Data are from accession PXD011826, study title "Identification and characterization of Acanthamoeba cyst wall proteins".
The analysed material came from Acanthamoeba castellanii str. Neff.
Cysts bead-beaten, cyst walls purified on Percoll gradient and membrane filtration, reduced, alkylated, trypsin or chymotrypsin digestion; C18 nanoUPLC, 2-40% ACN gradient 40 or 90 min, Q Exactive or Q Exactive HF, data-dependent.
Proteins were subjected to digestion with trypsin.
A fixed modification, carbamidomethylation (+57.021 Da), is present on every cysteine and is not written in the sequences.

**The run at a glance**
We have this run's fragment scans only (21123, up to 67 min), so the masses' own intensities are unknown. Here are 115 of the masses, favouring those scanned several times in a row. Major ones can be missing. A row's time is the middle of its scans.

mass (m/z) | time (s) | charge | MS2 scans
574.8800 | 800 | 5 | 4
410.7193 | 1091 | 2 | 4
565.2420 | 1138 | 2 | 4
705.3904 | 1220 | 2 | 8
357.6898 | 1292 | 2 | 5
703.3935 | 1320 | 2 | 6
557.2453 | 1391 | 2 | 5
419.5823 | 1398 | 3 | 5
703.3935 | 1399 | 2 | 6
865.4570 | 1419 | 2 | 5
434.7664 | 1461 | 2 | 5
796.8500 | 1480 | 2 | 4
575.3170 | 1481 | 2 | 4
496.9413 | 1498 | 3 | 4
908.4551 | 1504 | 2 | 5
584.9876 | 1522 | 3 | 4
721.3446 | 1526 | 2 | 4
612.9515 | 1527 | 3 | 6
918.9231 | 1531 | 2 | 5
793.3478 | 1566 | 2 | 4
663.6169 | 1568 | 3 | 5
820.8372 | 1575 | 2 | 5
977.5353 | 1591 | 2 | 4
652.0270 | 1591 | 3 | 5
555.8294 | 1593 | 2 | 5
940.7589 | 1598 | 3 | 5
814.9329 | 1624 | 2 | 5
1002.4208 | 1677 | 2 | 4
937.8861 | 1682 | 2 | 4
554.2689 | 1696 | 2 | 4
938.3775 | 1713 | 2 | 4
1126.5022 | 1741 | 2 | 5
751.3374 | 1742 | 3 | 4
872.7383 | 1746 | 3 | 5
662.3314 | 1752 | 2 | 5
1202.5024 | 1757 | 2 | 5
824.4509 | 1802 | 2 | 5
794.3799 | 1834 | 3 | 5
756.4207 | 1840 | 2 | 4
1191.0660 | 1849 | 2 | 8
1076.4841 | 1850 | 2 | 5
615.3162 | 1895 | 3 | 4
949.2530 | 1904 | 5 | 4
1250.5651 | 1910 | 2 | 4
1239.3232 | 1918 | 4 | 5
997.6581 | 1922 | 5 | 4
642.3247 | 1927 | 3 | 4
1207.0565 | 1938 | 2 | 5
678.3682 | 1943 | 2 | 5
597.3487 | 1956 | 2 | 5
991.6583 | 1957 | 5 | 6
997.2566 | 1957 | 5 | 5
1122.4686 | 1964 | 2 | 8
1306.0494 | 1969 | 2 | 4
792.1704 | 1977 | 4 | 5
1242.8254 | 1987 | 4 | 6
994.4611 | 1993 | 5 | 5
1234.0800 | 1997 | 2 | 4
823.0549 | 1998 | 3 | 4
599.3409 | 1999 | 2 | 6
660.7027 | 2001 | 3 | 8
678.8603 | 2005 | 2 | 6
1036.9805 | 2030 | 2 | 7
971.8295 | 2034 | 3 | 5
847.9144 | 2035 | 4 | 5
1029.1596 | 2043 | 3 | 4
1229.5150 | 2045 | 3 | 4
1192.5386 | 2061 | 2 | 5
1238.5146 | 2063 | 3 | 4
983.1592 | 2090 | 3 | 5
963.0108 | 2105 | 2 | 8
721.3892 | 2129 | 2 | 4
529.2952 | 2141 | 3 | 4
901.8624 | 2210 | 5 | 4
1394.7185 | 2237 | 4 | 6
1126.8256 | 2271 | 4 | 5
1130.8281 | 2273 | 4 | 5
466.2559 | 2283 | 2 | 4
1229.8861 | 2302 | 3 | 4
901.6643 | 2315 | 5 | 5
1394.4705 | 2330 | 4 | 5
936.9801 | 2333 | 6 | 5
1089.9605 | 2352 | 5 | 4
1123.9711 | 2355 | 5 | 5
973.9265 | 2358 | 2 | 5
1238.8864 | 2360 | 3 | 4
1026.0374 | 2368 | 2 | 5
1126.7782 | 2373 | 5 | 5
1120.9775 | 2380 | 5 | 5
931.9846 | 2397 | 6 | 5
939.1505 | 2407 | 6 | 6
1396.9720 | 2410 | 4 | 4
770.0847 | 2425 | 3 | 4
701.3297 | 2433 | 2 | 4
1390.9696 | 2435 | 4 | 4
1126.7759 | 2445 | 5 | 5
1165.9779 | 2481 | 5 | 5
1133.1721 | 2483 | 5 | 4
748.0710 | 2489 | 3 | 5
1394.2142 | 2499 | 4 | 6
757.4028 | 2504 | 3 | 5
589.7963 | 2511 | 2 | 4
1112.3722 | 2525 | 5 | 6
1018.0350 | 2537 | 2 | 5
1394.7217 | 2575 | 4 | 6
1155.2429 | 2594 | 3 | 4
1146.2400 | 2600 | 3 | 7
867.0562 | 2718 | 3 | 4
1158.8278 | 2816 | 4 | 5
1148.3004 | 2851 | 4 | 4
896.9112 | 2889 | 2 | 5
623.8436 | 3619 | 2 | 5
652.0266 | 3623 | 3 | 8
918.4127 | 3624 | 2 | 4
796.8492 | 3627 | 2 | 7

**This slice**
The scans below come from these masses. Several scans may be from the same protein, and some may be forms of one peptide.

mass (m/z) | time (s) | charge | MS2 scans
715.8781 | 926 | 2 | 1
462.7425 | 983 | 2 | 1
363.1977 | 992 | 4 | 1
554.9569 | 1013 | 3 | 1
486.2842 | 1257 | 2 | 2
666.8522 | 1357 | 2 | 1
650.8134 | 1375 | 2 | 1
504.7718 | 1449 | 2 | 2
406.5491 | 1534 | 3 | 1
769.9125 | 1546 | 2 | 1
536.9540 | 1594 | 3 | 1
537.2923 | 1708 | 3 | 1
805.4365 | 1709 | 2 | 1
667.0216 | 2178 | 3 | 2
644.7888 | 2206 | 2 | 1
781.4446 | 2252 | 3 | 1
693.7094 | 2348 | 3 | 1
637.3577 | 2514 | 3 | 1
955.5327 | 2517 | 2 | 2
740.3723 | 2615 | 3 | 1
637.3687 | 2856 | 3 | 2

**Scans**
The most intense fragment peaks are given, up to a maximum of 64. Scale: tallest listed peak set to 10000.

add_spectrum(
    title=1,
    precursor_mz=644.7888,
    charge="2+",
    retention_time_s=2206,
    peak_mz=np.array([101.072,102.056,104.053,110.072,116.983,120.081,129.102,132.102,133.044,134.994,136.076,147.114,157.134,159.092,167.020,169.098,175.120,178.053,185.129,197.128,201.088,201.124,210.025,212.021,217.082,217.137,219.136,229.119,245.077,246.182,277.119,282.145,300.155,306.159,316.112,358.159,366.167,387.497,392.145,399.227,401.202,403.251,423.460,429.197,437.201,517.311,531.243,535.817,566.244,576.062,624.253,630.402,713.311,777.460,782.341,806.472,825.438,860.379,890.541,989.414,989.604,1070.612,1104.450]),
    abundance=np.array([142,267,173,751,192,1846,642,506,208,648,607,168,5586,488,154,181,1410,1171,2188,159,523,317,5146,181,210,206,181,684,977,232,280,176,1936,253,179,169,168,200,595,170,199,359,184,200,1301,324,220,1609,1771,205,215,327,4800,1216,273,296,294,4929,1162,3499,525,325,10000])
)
Best candidate: ALDEFFEMMR
How sure: confident
From: Protein pelota homolog (ACA1_095560, L8GL32)
Labelled peaks: imm. E (102.056); imm. M (104.053); imm. F (120.081); a2 (157.134); y1 (175.120); b2 (185.129); int(LD-28) (201.124); int(DE-28) (217.082); int(LD) (229.119); int(DE) (245.077); int(EF) (277.119); b3-18 (282.145); b3 (300.155); y2 (306.159); int(LDE) (358.159); int(DEF) (392.145); a4 (401.202); b4 (429.197); y3 (437.201); y4 (566.244); y5 (713.311); y6 (860.379); y7 (989.414); y8 (1104.450)

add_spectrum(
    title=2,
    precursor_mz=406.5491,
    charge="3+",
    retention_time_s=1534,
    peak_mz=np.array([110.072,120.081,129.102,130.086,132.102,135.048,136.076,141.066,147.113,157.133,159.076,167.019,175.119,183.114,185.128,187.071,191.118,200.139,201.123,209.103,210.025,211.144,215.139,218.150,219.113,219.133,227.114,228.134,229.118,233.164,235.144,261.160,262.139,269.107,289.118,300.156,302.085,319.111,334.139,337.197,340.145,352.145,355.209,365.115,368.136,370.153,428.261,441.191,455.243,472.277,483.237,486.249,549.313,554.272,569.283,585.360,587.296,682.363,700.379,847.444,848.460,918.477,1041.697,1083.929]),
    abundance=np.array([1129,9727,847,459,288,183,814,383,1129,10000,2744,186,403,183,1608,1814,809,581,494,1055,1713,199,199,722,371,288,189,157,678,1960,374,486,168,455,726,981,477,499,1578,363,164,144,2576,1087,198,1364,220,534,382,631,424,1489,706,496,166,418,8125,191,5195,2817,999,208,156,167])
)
Best candidate: AIDAFITMHAK
How sure: confident
From: CBS domain containing protein (ACA1_325450, L8HB64)
Labelled peaks: imm. H (110.072); imm. F (120.081); y1-18 (129.102); y1-17 (130.086); y1 (147.113); a2 (157.133); int(DA-28) (159.076); b2 (185.128); int(DA) (187.071); int(AF-28) (191.118); y2-18 (200.139); y2-17 (201.123); int(HA) (209.103); int(IT) (215.139); y2 (218.150); int(AF) (219.113); int(ID) (229.118); int(FI-28) (233.164); int(FI) (261.160); int(MH) (269.107); b3 (300.156); int(DAF) (334.139); y3-18 (337.197); int(MHA) (340.145); int(TMH-18) (352.145); y3 (355.209); int(TMH) (370.153); int(TMHA) (441.191); int(ITMH) (483.237); y4 (486.249); y5-18 (569.283); y5 (587.296); y6-18 (682.363); y6 (700.379); y7 (847.444); y8 (918.477)

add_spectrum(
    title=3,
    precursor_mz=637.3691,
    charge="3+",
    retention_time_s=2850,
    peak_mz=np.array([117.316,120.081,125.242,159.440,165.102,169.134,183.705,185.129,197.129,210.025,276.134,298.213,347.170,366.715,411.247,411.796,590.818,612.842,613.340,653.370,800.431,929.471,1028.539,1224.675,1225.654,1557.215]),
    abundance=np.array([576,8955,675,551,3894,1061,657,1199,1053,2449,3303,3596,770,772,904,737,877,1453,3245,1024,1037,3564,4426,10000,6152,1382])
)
Best candidate: FQALLLPVVEFLEHVR
How sure: confident
From: CBS domain containing protein (ACA1_325450, L8HB64)
Labelled peaks: imm. F (120.081); int(PV-28) (169.134); int(AL) (185.129); int(PV) (197.129); b2 (276.134); int(ALL) (298.213); b3 (347.170); y3 (411.247); y10^2 (612.842); y5 (653.370); y6 (800.431); y7 (929.471); y8 (1028.539); y10 (1224.675)

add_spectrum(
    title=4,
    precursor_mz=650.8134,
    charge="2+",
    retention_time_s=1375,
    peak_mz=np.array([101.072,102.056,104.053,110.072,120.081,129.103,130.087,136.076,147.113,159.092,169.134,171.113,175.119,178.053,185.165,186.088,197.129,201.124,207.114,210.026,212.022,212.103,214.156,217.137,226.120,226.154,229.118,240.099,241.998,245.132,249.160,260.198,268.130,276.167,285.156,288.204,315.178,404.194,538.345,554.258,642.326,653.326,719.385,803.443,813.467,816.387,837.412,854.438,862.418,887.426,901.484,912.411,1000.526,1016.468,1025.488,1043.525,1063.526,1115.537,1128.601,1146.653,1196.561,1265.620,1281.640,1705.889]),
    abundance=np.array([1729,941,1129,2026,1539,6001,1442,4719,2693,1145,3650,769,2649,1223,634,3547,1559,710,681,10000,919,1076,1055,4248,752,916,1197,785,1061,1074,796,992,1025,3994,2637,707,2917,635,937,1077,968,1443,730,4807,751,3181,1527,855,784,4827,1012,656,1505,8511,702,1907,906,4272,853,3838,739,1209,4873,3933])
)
Best candidate: NAVEAYVYDTR
How sure: confident
From: HSP91 (Heat shock protein 91), putative (ACA1_320840, L8GTS5)
Labelled peaks: imm. E (102.056); imm. Y (136.076); y1 (175.119); b2 (186.088); b3-17 (268.130); y2 (276.167); b3 (285.156); y4 (554.258); y5 (653.326); y6 (816.387); y7 (887.426); y8 (1016.468); y9 (1115.537)

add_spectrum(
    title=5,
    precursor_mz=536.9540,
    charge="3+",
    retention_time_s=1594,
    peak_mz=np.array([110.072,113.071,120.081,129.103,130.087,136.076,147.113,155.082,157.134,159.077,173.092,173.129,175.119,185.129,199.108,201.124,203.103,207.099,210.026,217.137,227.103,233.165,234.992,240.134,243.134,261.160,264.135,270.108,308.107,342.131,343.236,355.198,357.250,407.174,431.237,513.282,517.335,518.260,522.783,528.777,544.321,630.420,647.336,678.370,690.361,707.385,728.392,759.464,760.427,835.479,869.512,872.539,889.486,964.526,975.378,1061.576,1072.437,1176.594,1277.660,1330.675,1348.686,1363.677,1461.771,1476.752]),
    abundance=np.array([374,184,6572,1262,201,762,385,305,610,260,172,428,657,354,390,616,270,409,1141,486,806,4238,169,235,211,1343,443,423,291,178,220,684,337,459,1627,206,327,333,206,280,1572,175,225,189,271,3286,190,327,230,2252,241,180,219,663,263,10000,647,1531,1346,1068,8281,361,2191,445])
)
Best candidate: FLATDPEKYLGQAR
How sure: probable
From: CBS domain containing protein (ACA1_325450, L8HB64)
Labelled peaks: imm. F (120.081); imm. Y (136.076); int(AT-18) (155.082); int(LA-28) (157.134); int(AT) (173.092); y1 (175.119); int(LA) (185.129); int(PE-28) (199.108); int(PE) (227.103); a2 (233.165); b2 (261.160); int(DPE) (342.131); int(PEK) (355.198); y4 (431.237); int(PEKY) (518.260); y9-17^2 (522.783); y5 (544.321); y6-17 (690.361); y6 (707.385); y7 (835.479); y8 (964.526); y9 (1061.576); y10 (1176.594); y11 (1277.660); y12-18 (1330.675); y12 (1348.686); y13 (1461.771)

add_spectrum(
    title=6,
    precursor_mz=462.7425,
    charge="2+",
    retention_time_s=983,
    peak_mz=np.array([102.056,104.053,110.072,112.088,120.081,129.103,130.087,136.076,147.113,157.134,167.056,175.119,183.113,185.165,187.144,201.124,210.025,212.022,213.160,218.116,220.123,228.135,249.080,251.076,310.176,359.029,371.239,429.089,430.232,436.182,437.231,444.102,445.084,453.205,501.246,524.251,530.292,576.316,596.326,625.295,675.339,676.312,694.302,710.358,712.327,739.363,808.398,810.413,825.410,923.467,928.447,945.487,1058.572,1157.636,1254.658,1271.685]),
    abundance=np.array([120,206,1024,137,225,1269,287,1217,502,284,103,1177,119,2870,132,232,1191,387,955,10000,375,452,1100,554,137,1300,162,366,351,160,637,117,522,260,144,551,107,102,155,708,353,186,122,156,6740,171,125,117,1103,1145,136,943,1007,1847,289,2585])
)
Best candidate: VLSTAYDR
How sure: confident
From: HSP91 (Heat shock protein 91), putative (ACA1_320840, L8GTS5)
Labelled peaks: imm. R-17 (112.088); imm. Y (136.076); y1 (175.119); a2 (185.165); b2 (213.160); y3-17 (436.182); y3 (453.205); y4 (524.251); y5 (625.295); y6 (712.327); y7 (825.410)

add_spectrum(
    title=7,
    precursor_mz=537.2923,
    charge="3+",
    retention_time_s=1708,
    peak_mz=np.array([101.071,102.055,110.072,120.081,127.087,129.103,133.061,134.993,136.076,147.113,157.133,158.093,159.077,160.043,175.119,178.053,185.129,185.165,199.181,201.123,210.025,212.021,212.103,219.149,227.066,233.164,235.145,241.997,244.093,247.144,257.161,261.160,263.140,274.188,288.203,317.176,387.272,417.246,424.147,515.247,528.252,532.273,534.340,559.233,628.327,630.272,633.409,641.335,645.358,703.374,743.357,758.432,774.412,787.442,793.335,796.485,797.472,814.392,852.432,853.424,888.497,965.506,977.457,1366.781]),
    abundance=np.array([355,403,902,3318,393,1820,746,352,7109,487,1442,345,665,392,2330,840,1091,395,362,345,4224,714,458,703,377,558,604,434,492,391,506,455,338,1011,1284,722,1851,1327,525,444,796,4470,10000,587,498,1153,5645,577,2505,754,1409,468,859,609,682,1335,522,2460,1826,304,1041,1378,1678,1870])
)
Best candidate: ALKEADDAYVFIVR
How sure: confident
From: Late embryogenesis abundant domain containing protein (ACA1_260280, L8GFP4)
Labelled peaks: imm. E (102.055); imm. F (120.081); imm. Y (136.076); a2 (157.133); y1-17 (158.093); y1 (175.119); b2 (185.129); int(VF-28) (219.149); int(FI-28) (233.164); int(YV-28) (235.145); int(VF) (247.144); y2-17 (257.161); int(FI) (261.160); int(YV) (263.140); y2 (274.188); y3 (387.272); y4 (534.340); b6 (628.327); y5 (633.409); b7 (743.357); b8 (814.392); y8-17 (965.506); b9 (977.457)

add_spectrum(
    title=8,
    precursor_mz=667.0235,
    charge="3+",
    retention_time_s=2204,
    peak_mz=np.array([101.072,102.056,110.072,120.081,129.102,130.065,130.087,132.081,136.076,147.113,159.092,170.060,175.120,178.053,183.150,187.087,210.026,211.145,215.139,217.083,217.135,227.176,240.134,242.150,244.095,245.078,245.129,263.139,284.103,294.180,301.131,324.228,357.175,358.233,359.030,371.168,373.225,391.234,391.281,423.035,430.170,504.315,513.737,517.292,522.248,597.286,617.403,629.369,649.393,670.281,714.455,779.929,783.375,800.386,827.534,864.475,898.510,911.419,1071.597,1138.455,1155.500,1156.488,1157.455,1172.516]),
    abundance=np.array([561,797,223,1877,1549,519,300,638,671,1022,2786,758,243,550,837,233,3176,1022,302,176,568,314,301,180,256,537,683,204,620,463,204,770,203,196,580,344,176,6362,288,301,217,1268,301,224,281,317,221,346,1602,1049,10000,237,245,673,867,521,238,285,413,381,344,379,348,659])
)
Best candidate: WNEKELQDELPLLPFK
How sure: confident
From: HSP91 (Heat shock protein 91), putative (ACA1_320840, L8GTS5)
Labelled peaks: imm. Q (101.072); imm. E (102.056); imm. F (120.081); y1-18 (129.102); y1-17 (130.087); y1 (147.113); imm. W (159.092); int(LP-28) (183.150); int(LP) (211.145); int(DE-28) (217.083); int(PF-28) (217.135); int(LL) (227.176); int(LQ) (242.150); int(DE) (245.078); int(PF) (245.129); b2-17 (284.103); y2 (294.180); b2 (301.131); int(LPL) (324.228); int(LQD) (357.175); y3-18 (373.225); y3 (391.234); b3 (430.170); y4 (504.315); b8-17^2 (513.737); b8^2 (522.248); y5 (617.403); b5-17 (670.281); y6 (714.455); b6-17 (783.375); b6 (800.386); y7 (827.534); b7-17 (911.419); y9 (1071.597); b9-17 (1155.500); b9 (1172.516)

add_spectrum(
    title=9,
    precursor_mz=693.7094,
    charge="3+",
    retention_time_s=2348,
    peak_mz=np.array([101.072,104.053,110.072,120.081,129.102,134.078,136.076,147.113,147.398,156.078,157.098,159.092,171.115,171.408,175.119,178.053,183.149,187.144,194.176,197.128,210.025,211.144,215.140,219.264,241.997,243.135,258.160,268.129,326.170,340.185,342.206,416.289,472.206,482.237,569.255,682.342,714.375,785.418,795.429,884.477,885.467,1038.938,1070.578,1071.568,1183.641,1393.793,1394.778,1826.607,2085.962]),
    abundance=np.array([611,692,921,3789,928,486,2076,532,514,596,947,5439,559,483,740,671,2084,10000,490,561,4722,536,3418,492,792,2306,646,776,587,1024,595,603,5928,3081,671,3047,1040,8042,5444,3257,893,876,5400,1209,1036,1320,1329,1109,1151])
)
Best candidate: TLPSTADPIIWVADITHTK
How sure: probable
From: HSP91 (Heat shock protein 91), putative (ACA1_320840, L8GTS5)
Labelled peaks: imm. H (110.072); y1-18 (129.102); y1 (147.113); imm. W (159.092); int(VA) (171.115); int(LP-28) (183.149); a2 (187.144); b2-18 (197.128); int(LP) (211.144); b2 (215.140); int(DPI) (326.170); int(PSTAD) (472.206); int(PSTADP) (569.255); y6 (714.375); y7 (785.418); y8 (884.477); y9 (1070.578); y10 (1183.641); y12 (1393.793)

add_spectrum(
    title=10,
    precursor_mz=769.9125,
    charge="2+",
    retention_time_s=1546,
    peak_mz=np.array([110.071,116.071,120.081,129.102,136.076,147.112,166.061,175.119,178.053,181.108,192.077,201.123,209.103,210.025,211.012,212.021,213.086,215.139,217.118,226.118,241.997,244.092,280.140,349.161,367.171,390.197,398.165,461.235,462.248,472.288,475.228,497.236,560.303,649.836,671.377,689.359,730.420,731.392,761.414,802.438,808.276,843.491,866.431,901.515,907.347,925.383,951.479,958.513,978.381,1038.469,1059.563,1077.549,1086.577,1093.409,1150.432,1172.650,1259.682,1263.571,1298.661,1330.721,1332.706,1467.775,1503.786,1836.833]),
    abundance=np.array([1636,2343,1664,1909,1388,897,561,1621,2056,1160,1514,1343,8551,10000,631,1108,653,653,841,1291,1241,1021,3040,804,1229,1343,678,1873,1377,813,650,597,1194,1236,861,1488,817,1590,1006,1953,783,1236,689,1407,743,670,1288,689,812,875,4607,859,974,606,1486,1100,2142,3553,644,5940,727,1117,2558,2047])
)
Best candidate: AHASITDLGLVAGADK
How sure: confident
From: CBS domain containing protein (ACA1_325450, L8HB64)
Labelled peaks: imm. H (110.071); y1-18 (129.102); y1 (147.112); a2 (181.108); int(SI) (201.123); b2 (209.103); int(IT) (215.139); int(GAD) (244.092); b3 (280.140); b4-18 (349.161); b4 (367.171); y4 (390.197); y5 (461.235); b5-18 (462.248); y6 (560.303); y9 (843.491); b9 (866.431); y10 (958.513); y11 (1059.563); y12 (1172.650); y13 (1259.682); y14 (1330.721); y15 (1467.775)

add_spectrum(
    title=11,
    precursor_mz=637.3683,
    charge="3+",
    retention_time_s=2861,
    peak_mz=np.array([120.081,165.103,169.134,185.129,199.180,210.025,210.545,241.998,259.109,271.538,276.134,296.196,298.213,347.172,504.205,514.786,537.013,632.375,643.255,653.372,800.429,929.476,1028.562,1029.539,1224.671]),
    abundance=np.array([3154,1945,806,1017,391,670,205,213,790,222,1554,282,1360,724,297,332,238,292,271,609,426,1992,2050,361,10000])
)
The same precursor as scan 3 and at about the same time. The peaks in common include scan 3's b2, b3, y5, y6, y7, y8 and y10.
Best candidate: FQALLLPVVEFLEHVR
How sure: probable
From: CBS domain containing protein (ACA1_325450, L8HB64)
Labelled peaks: imm. F (120.081); int(AL) (185.129); b2-17 (259.109); b2 (276.134); int(PVV) (296.196); int(ALL) (298.213); b3 (347.172); y8^2 (514.786); y5 (653.372); y6 (800.429); y7 (929.476); y8 (1028.562); y10 (1224.671)

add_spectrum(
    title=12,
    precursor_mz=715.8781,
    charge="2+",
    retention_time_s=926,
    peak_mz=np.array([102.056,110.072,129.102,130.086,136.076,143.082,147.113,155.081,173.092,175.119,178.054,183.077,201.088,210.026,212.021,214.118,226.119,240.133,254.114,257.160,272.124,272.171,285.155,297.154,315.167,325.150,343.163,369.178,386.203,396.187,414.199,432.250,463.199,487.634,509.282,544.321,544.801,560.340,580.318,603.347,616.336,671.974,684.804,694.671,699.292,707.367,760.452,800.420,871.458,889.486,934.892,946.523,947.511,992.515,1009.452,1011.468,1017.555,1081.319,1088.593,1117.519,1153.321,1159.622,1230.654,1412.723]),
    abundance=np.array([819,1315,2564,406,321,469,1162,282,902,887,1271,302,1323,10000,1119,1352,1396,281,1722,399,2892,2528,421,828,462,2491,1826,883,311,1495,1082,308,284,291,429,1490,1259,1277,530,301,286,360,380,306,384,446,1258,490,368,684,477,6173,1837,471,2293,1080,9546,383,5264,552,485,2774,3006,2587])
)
Best candidate: EAAAAAGETVKEGVK
How sure: confident
From: Late embryogenesis abundant domain containing protein (ACA1_260280, L8GFP4)
Labelled peaks: a1 (102.056); y1-18 (129.102); y1-17 (130.086); int(AA) (143.082); y1 (147.113); a2 (173.092); b2-18 (183.077); b2 (201.088); int(AAA) (214.118); b3-18 (254.114); b3 (272.124); int(AAAA) (285.155); a4 (315.167); b4-18 (325.150); b4 (343.163); a5 (386.203); b5-18 (396.187); b5 (414.199); y4 (432.250); y10^2 (509.282); y11^2 (544.801); y5 (560.340); y12^2 (580.318); parent-17^2 (707.367); y7 (760.452); y8 (889.486); y9 (946.523); y10 (1017.555); y11 (1088.593); y12 (1159.622); y13 (1230.654)

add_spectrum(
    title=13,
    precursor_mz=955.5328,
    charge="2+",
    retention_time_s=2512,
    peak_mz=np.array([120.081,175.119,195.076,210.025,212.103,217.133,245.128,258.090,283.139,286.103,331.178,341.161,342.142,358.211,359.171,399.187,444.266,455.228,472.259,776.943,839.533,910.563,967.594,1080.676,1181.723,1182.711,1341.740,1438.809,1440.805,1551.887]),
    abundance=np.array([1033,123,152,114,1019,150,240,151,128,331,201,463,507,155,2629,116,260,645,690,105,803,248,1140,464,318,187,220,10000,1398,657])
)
Best candidate: NPFLPCTLGAPLIEVLR
How sure: confident
From: CBS domain containing protein (ACA1_325450, L8HB64)
Labelled peaks: imm. F (120.081); y1 (175.119); b2-17 (195.076); b2 (212.103); int(PF-28) (217.133); int(PF) (245.128); int(PC) (258.090); a3 (331.178); b3-18 (341.161); b3-17 (342.142); int(PFL) (358.211); b3 (359.171); b4-17 (455.228); b4 (472.259); y7 (839.533); y8 (910.563); y9 (967.594); y10 (1080.676); y11 (1181.723); y12 (1341.740); y13 (1438.809); y14 (1551.887)

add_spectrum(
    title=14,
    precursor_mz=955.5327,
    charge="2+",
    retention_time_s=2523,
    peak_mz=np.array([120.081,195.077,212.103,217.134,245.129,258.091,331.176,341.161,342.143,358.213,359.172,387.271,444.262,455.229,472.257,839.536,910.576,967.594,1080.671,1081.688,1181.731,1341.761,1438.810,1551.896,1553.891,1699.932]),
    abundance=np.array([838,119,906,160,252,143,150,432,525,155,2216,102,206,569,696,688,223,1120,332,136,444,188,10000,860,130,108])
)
Same precursor as scan 13 and at about the same time. Recurring here: scan 13's y7, y8, y9, y10, y11, y12, y13 and y14.
Best candidate: NPFLPCTLGAPLIEVLR
How sure: confident
From: CBS domain containing protein (ACA1_325450, L8HB64)
Labelled peaks: imm. F (120.081); b2-17 (195.077); b2 (212.103); int(PF-28) (217.134); int(PF) (245.129); int(PC) (258.091); a3 (331.176); b3-18 (341.161); b3-17 (342.143); int(PFL) (358.213); b3 (359.172); y3 (387.271); a4 (444.262); b4-17 (455.229); b4 (472.257); y7 (839.536); y8 (910.576); y9 (967.594); y10 (1080.671); y11 (1181.731); y12 (1341.761); y13 (1438.810); y14 (1551.896)

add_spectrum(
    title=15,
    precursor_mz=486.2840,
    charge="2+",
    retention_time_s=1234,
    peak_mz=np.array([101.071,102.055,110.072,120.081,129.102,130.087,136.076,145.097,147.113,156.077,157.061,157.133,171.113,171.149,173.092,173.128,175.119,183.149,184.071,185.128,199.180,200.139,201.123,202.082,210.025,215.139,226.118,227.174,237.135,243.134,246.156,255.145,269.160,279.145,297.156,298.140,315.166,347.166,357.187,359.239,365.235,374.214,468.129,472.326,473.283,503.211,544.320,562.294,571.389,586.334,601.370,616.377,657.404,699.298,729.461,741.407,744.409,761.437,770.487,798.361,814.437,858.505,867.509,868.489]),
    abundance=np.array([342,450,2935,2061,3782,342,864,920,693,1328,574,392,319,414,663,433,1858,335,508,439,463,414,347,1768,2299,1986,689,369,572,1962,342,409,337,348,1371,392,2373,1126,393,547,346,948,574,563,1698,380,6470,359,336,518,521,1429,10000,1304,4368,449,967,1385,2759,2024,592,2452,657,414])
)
Best candidate: NSIIAVAQR
How sure: confident
From: HSP91 (Heat shock protein 91), putative (ACA1_320840, L8GTS5)
Labelled peaks: imm. Q (101.071); y1 (175.119); b2-18 (184.071); b2 (202.082); b3-18 (297.156); b3-17 (298.140); b3 (315.166); y3-17 (357.187); y3 (374.214); y4 (473.283); y5 (544.320); y6 (657.404); y7 (770.487)

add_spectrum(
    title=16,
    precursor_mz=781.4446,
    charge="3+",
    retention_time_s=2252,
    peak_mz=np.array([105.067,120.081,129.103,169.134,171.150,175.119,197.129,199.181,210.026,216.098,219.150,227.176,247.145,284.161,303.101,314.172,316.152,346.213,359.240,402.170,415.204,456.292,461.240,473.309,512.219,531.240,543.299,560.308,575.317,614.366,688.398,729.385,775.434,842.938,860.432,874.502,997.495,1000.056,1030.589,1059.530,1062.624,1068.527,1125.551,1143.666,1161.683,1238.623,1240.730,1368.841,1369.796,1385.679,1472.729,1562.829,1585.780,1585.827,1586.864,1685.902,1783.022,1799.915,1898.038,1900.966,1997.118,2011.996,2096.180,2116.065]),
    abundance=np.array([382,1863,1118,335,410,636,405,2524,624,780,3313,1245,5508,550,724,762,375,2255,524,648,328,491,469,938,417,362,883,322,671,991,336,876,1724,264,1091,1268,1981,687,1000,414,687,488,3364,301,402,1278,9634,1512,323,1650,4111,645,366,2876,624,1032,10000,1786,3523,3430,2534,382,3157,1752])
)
Best candidate: VFVVDPVSMKPLGVVSLTDIAR
How sure: confident
From: CBS domain containing protein (ACA1_325450, L8HB64)
Labelled peaks: imm. F (120.081); int(PV-28) (169.134); y1 (175.119); int(PV) (197.129); a2 (219.150); b2 (247.145); int(PVS) (284.161); int(VVD) (314.172); b3 (346.213); y3 (359.240); int(PVSM) (415.204); int(FVVD) (461.240); int(PVSMK) (543.299); b5 (560.308); y5 (575.317); y6 (688.398); y7 (775.434); y8 (874.502); y10 (1030.589); y11 (1143.666); y12 (1240.730); y17 (1783.022); y18 (1898.038); y19 (1997.118); y20 (2096.180)

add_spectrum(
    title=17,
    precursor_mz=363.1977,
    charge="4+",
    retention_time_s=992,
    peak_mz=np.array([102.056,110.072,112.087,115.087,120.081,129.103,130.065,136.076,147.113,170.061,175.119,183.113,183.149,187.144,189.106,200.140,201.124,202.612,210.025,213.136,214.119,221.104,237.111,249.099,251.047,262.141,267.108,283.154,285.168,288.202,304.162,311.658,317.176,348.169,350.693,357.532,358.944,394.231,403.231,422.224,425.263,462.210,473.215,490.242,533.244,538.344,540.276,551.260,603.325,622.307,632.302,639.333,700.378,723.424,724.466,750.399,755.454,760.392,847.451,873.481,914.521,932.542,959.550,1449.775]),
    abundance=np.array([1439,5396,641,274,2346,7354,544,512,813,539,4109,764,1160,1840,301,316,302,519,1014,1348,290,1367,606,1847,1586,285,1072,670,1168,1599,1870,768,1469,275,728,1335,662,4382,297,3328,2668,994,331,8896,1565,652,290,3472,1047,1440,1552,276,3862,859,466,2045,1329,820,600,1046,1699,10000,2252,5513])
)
Best candidate: RQHEAKPIWER
How sure: confident
From: Late embryogenesis abundant domain containing protein (ACA1_260280, L8GFP4)
Labelled peaks: imm. E (102.056); imm. H (110.072); imm. R-17 (112.087); y1 (175.119); int(AK) (200.140); b3-18^2 (202.612); y3-17^2 (237.111); int(HE-18) (249.099); int(HE) (267.108); b7^3 (283.154); b2 (285.168); y2 (304.162); b5^2 (311.658); y5^2 (350.693); parent-17^4 (358.944); a3 (394.231); b3 (422.224); y3-17 (473.215); y3 (490.242); y4 (603.325); b5 (622.307); y5 (700.378); b6 (750.399); b7 (847.451); parent (1449.775)

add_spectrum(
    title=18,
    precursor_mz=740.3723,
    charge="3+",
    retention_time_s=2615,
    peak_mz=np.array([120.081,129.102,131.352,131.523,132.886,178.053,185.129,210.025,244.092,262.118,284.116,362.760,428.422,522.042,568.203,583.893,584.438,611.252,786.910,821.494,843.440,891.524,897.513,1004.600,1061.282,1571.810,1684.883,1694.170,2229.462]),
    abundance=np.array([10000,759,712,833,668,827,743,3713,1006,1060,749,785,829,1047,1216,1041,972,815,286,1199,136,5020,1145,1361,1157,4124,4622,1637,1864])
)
Best candidate: SGFNELADDEHIAAAIASLFK
How sure: possible
From: Beta-catenin-like protein 1 N-terminal domain-containing protein (ACA1_248370, L8GZ71), if the peptide is right
Labelled peaks: imm. F (120.081); y1-18 (129.102); int(LA) (185.129); int(NE) (244.092); int(FN) (262.118); y9 (891.524); y10 (1004.600); y15 (1571.810); y16 (1684.883)

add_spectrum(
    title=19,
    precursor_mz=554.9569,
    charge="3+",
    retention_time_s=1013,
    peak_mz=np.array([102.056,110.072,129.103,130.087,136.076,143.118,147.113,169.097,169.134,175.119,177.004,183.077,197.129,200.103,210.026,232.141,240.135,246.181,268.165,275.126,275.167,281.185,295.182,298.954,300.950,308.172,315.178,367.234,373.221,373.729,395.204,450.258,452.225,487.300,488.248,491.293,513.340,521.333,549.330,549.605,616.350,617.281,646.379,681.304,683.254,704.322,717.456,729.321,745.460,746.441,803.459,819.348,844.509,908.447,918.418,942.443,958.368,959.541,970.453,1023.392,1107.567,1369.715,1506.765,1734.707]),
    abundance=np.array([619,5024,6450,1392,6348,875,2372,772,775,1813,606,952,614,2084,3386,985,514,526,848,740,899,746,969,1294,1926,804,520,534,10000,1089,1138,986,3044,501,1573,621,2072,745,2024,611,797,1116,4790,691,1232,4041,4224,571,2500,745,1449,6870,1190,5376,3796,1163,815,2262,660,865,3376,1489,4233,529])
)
Best candidate: GVHRVPVVDSEDPTR
How sure: confident
From: CBS domain containing protein (ACA1_325450, L8HB64)
Labelled peaks: imm. E (102.056); imm. H (110.072); a2 (129.103); int(VP-28) (169.134); y1 (175.119); int(VP) (197.129); b5^2 (275.167); b6-17^2 (315.178); y3 (373.221); b4 (450.258); y4 (488.248); a5 (521.333); b5 (549.330); b6 (646.379); y6 (704.322); y7 (819.348); b8 (844.509); y8 (918.418); b9 (959.541); y12 (1369.715); y13 (1506.765)

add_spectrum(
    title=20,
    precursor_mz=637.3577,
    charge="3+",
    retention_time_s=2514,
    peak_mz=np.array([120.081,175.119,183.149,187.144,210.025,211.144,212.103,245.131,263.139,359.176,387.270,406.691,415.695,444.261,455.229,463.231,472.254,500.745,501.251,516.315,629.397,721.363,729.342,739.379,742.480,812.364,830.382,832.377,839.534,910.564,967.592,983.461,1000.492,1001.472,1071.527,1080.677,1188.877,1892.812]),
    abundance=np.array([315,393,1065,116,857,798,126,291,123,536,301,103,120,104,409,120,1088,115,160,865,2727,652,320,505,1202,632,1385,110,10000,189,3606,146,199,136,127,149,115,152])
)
The same neutral mass as scan 13, at another charge and at about the same time. Shared peaks include that scan's b2, b3, b4, y1, y7, y8, y9 and y10.
Best candidate: NPFLPCTLGAPLIEVLR
How sure: confident
From: CBS domain containing protein (ACA1_325450, L8HB64)
Labelled peaks: imm. F (120.081); y1 (175.119); int(LP-28) (183.149); int(LP) (211.144); b2 (212.103); b3 (359.176); y3 (387.270); a4 (444.261); b4-17 (455.229); b4 (472.254); y4 (516.315); y5 (629.397); b6 (729.342); y6 (742.480); b7 (830.382); y7 (839.534); y8 (910.564); y9 (967.592); b9-17 (983.461); b9 (1000.492); b10 (1071.527); y10 (1080.677)

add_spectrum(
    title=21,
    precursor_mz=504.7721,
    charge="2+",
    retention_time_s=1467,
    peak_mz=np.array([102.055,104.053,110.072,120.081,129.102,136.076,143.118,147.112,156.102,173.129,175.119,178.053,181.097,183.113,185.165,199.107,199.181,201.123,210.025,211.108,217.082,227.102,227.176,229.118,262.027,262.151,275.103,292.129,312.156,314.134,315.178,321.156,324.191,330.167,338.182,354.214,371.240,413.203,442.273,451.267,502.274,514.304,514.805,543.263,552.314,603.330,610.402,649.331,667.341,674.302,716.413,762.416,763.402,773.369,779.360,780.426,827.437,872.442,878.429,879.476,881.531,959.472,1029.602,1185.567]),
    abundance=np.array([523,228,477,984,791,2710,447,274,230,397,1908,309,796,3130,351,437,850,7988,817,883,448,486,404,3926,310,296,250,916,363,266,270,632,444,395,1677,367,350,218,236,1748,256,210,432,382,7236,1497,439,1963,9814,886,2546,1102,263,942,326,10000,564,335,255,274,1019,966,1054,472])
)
Best candidate: EVLDTLYR
How sure: confident
From: CBS domain containing protein (ACA1_325450, L8HB64)
Labelled peaks: a1 (102.055); imm. Y (136.076); y1 (175.119); a2 (201.123); b2-18 (211.108); int(DT) (217.082); b2 (229.118); int(LDT-18) (312.156); y2-17 (321.156); b3-18 (324.191); int(LDT) (330.167); y2 (338.182); y3 (451.267); y4 (552.314); y5-18 (649.331); y5 (667.341); y6-18 (762.416); y6-17 (763.402); y6 (780.426)

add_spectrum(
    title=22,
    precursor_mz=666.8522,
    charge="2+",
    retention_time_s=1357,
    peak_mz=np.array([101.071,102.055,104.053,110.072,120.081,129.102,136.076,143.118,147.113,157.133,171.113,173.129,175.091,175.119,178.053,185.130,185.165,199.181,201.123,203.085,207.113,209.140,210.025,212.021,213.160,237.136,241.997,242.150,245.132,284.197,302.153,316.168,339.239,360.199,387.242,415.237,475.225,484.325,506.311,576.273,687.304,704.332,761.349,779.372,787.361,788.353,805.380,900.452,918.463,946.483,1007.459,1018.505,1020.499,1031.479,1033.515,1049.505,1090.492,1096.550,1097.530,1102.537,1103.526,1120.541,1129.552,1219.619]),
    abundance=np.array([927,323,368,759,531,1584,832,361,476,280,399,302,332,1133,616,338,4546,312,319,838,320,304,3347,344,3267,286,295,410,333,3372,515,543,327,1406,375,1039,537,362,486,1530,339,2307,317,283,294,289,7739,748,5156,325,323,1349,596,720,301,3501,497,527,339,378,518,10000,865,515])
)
Best candidate: IVAMLTQTDANR
How sure: confident
From: CBS domain containing protein (ACA1_325450, L8HB64)
Labelled peaks: imm. Q (101.071); imm. M (104.053); int(VA-28) (143.118); int(VA) (171.113); int(AM-28) (175.091); y1 (175.119); a2 (185.165); int(AM) (203.085); b2 (213.160); int(ML) (245.132); b3 (284.197); int(VAM) (302.153); int(AML) (316.168); y3 (360.199); a4 (387.242); b4 (415.237); y4 (475.225); y5 (576.273); y6-17 (687.304); y6 (704.332); y7-17 (788.353); y7 (805.380); y8-18 (900.452); y8 (918.463); y9 (1049.505); y10-18 (1102.537); y10 (1120.541); y11 (1219.619)

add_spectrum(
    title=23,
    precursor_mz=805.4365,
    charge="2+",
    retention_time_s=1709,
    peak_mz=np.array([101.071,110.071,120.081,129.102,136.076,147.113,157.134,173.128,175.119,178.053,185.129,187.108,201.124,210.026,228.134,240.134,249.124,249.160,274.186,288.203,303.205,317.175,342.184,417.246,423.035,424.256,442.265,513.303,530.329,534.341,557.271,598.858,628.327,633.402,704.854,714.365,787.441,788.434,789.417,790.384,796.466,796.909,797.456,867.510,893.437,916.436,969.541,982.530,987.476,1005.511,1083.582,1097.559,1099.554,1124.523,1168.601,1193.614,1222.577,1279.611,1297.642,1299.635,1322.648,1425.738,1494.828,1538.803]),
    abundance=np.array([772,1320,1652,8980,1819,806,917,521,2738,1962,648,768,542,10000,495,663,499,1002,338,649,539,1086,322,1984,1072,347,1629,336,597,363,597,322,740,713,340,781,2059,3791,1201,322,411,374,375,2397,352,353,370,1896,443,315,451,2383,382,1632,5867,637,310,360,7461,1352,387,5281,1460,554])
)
Same neutral mass as scan 7, in a different charge state and at about the same time. The peaks in common include that scan's b2, b6, y1, y2, y4 and y5.
Best candidate: ALKEADDAYVFIVR
How sure: confident
From: Late embryogenesis abundant domain containing protein (ACA1_260280, L8GFP4)
Labelled peaks: imm. F (120.081); imm. Y (136.076); a2 (157.134); y1 (175.119); b2 (185.129); y2 (274.186); b4-18 (424.256); b4 (442.265); b5 (513.303); y4 (534.341); b6 (628.327); y5 (633.402); y12-17^2 (704.854); y6 (796.466); parent-17^2 (796.909); y7 (867.510); y8 (982.530); y9 (1097.559); y10 (1168.601); y11-18 (1279.611); y11 (1297.642); y12 (1425.738); y13 (1538.803)

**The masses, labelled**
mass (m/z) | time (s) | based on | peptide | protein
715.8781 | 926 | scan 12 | EAAAAAGETVKEGVK | Late embryogenesis abundant domain containing protein (L8GFP4)
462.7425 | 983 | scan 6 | VLSTAYDR | HSP91 (Heat shock protein 91), putative (L8GTS5)
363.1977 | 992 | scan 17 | RQHEAKPIWER | Late embryogenesis abundant domain containing protein (L8GFP4)
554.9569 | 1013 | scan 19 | GVHRVPVVDSEDPTR | CBS domain containing protein (L8HB64)
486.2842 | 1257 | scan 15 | NSIIAVAQR | HSP91 (Heat shock protein 91), putative (L8GTS5)
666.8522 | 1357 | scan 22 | IVAMLTQTDANR | CBS domain containing protein (L8HB64)
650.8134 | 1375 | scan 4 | NAVEAYVYDTR | HSP91 (Heat shock protein 91), putative (L8GTS5)
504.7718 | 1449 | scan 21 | EVLDTLYR | CBS domain containing protein (L8HB64)
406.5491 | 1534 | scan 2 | AIDAFITMHAK | CBS domain containing protein (L8HB64)
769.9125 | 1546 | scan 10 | AHASITDLGLVAGADK | CBS domain containing protein (L8HB64)
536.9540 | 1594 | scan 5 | FLATDPEKYLGQAR | CBS domain containing protein (L8HB64)
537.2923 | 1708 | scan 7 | ALKEADDAYVFIVR | Late embryogenesis abundant domain containing protein (L8GFP4)
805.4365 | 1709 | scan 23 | ALKEADDAYVFIVR | Late embryogenesis abundant domain containing protein (L8GFP4)
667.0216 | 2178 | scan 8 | WNEKELQDELPLLPFK | HSP91 (Heat shock protein 91), putative (L8GTS5)
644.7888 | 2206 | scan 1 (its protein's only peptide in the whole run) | ALDEFFEMMR | Protein pelota homolog (L8GL32) (rests on one peptide)
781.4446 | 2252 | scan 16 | VFVVDPVSMKPLGVVSLTDIAR | CBS domain containing protein (L8HB64)
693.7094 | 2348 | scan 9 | TLPSTADPIIWVADITHTK | HSP91 (Heat shock protein 91), putative (L8GTS5)
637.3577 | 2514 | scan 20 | NPFLPCTLGAPLIEVLR | CBS domain containing protein (L8HB64)
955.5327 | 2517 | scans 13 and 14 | NPFLPCTLGAPLIEVLR | CBS domain containing protein (L8HB64)
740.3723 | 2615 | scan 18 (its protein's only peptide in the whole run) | SGFNELADDEHIAAAIASLFK (uncertain) | Beta-catenin-like protein 1 N-terminal domain-containing protein (L8GZ71), if the peptide is right (rests on one peptide)
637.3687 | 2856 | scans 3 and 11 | FQALLLPVVEFLEHVR | CBS domain containing protein (L8HB64)

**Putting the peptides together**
- Scans 2, 3, 5, 10, 11, 13, 14, 16, 19, 20, 21 and 22: 9 peptides of CBS domain containing protein (ACA1_325450, L8HB64). These scans cover residues 30-37, 114-130, 135-191, 201-211, 242-257 and 292-313 of its 319 residues.
- Scans 4, 6, 8, 9 and 15: 5 peptides of HSP91 (Heat shock protein 91), putative (ACA1_320840, L8GTS5). These scans cover residues 12-20, 75-90, 220-227, 594-604 and 729-747 of its 800 residues.
- Scans 7, 12, 17 and 23: 3 peptides of Late embryogenesis abundant domain containing protein (ACA1_260280, L8GFP4). These scans cover residues 35-45, 144-158 and 636-649 of its 693 residues.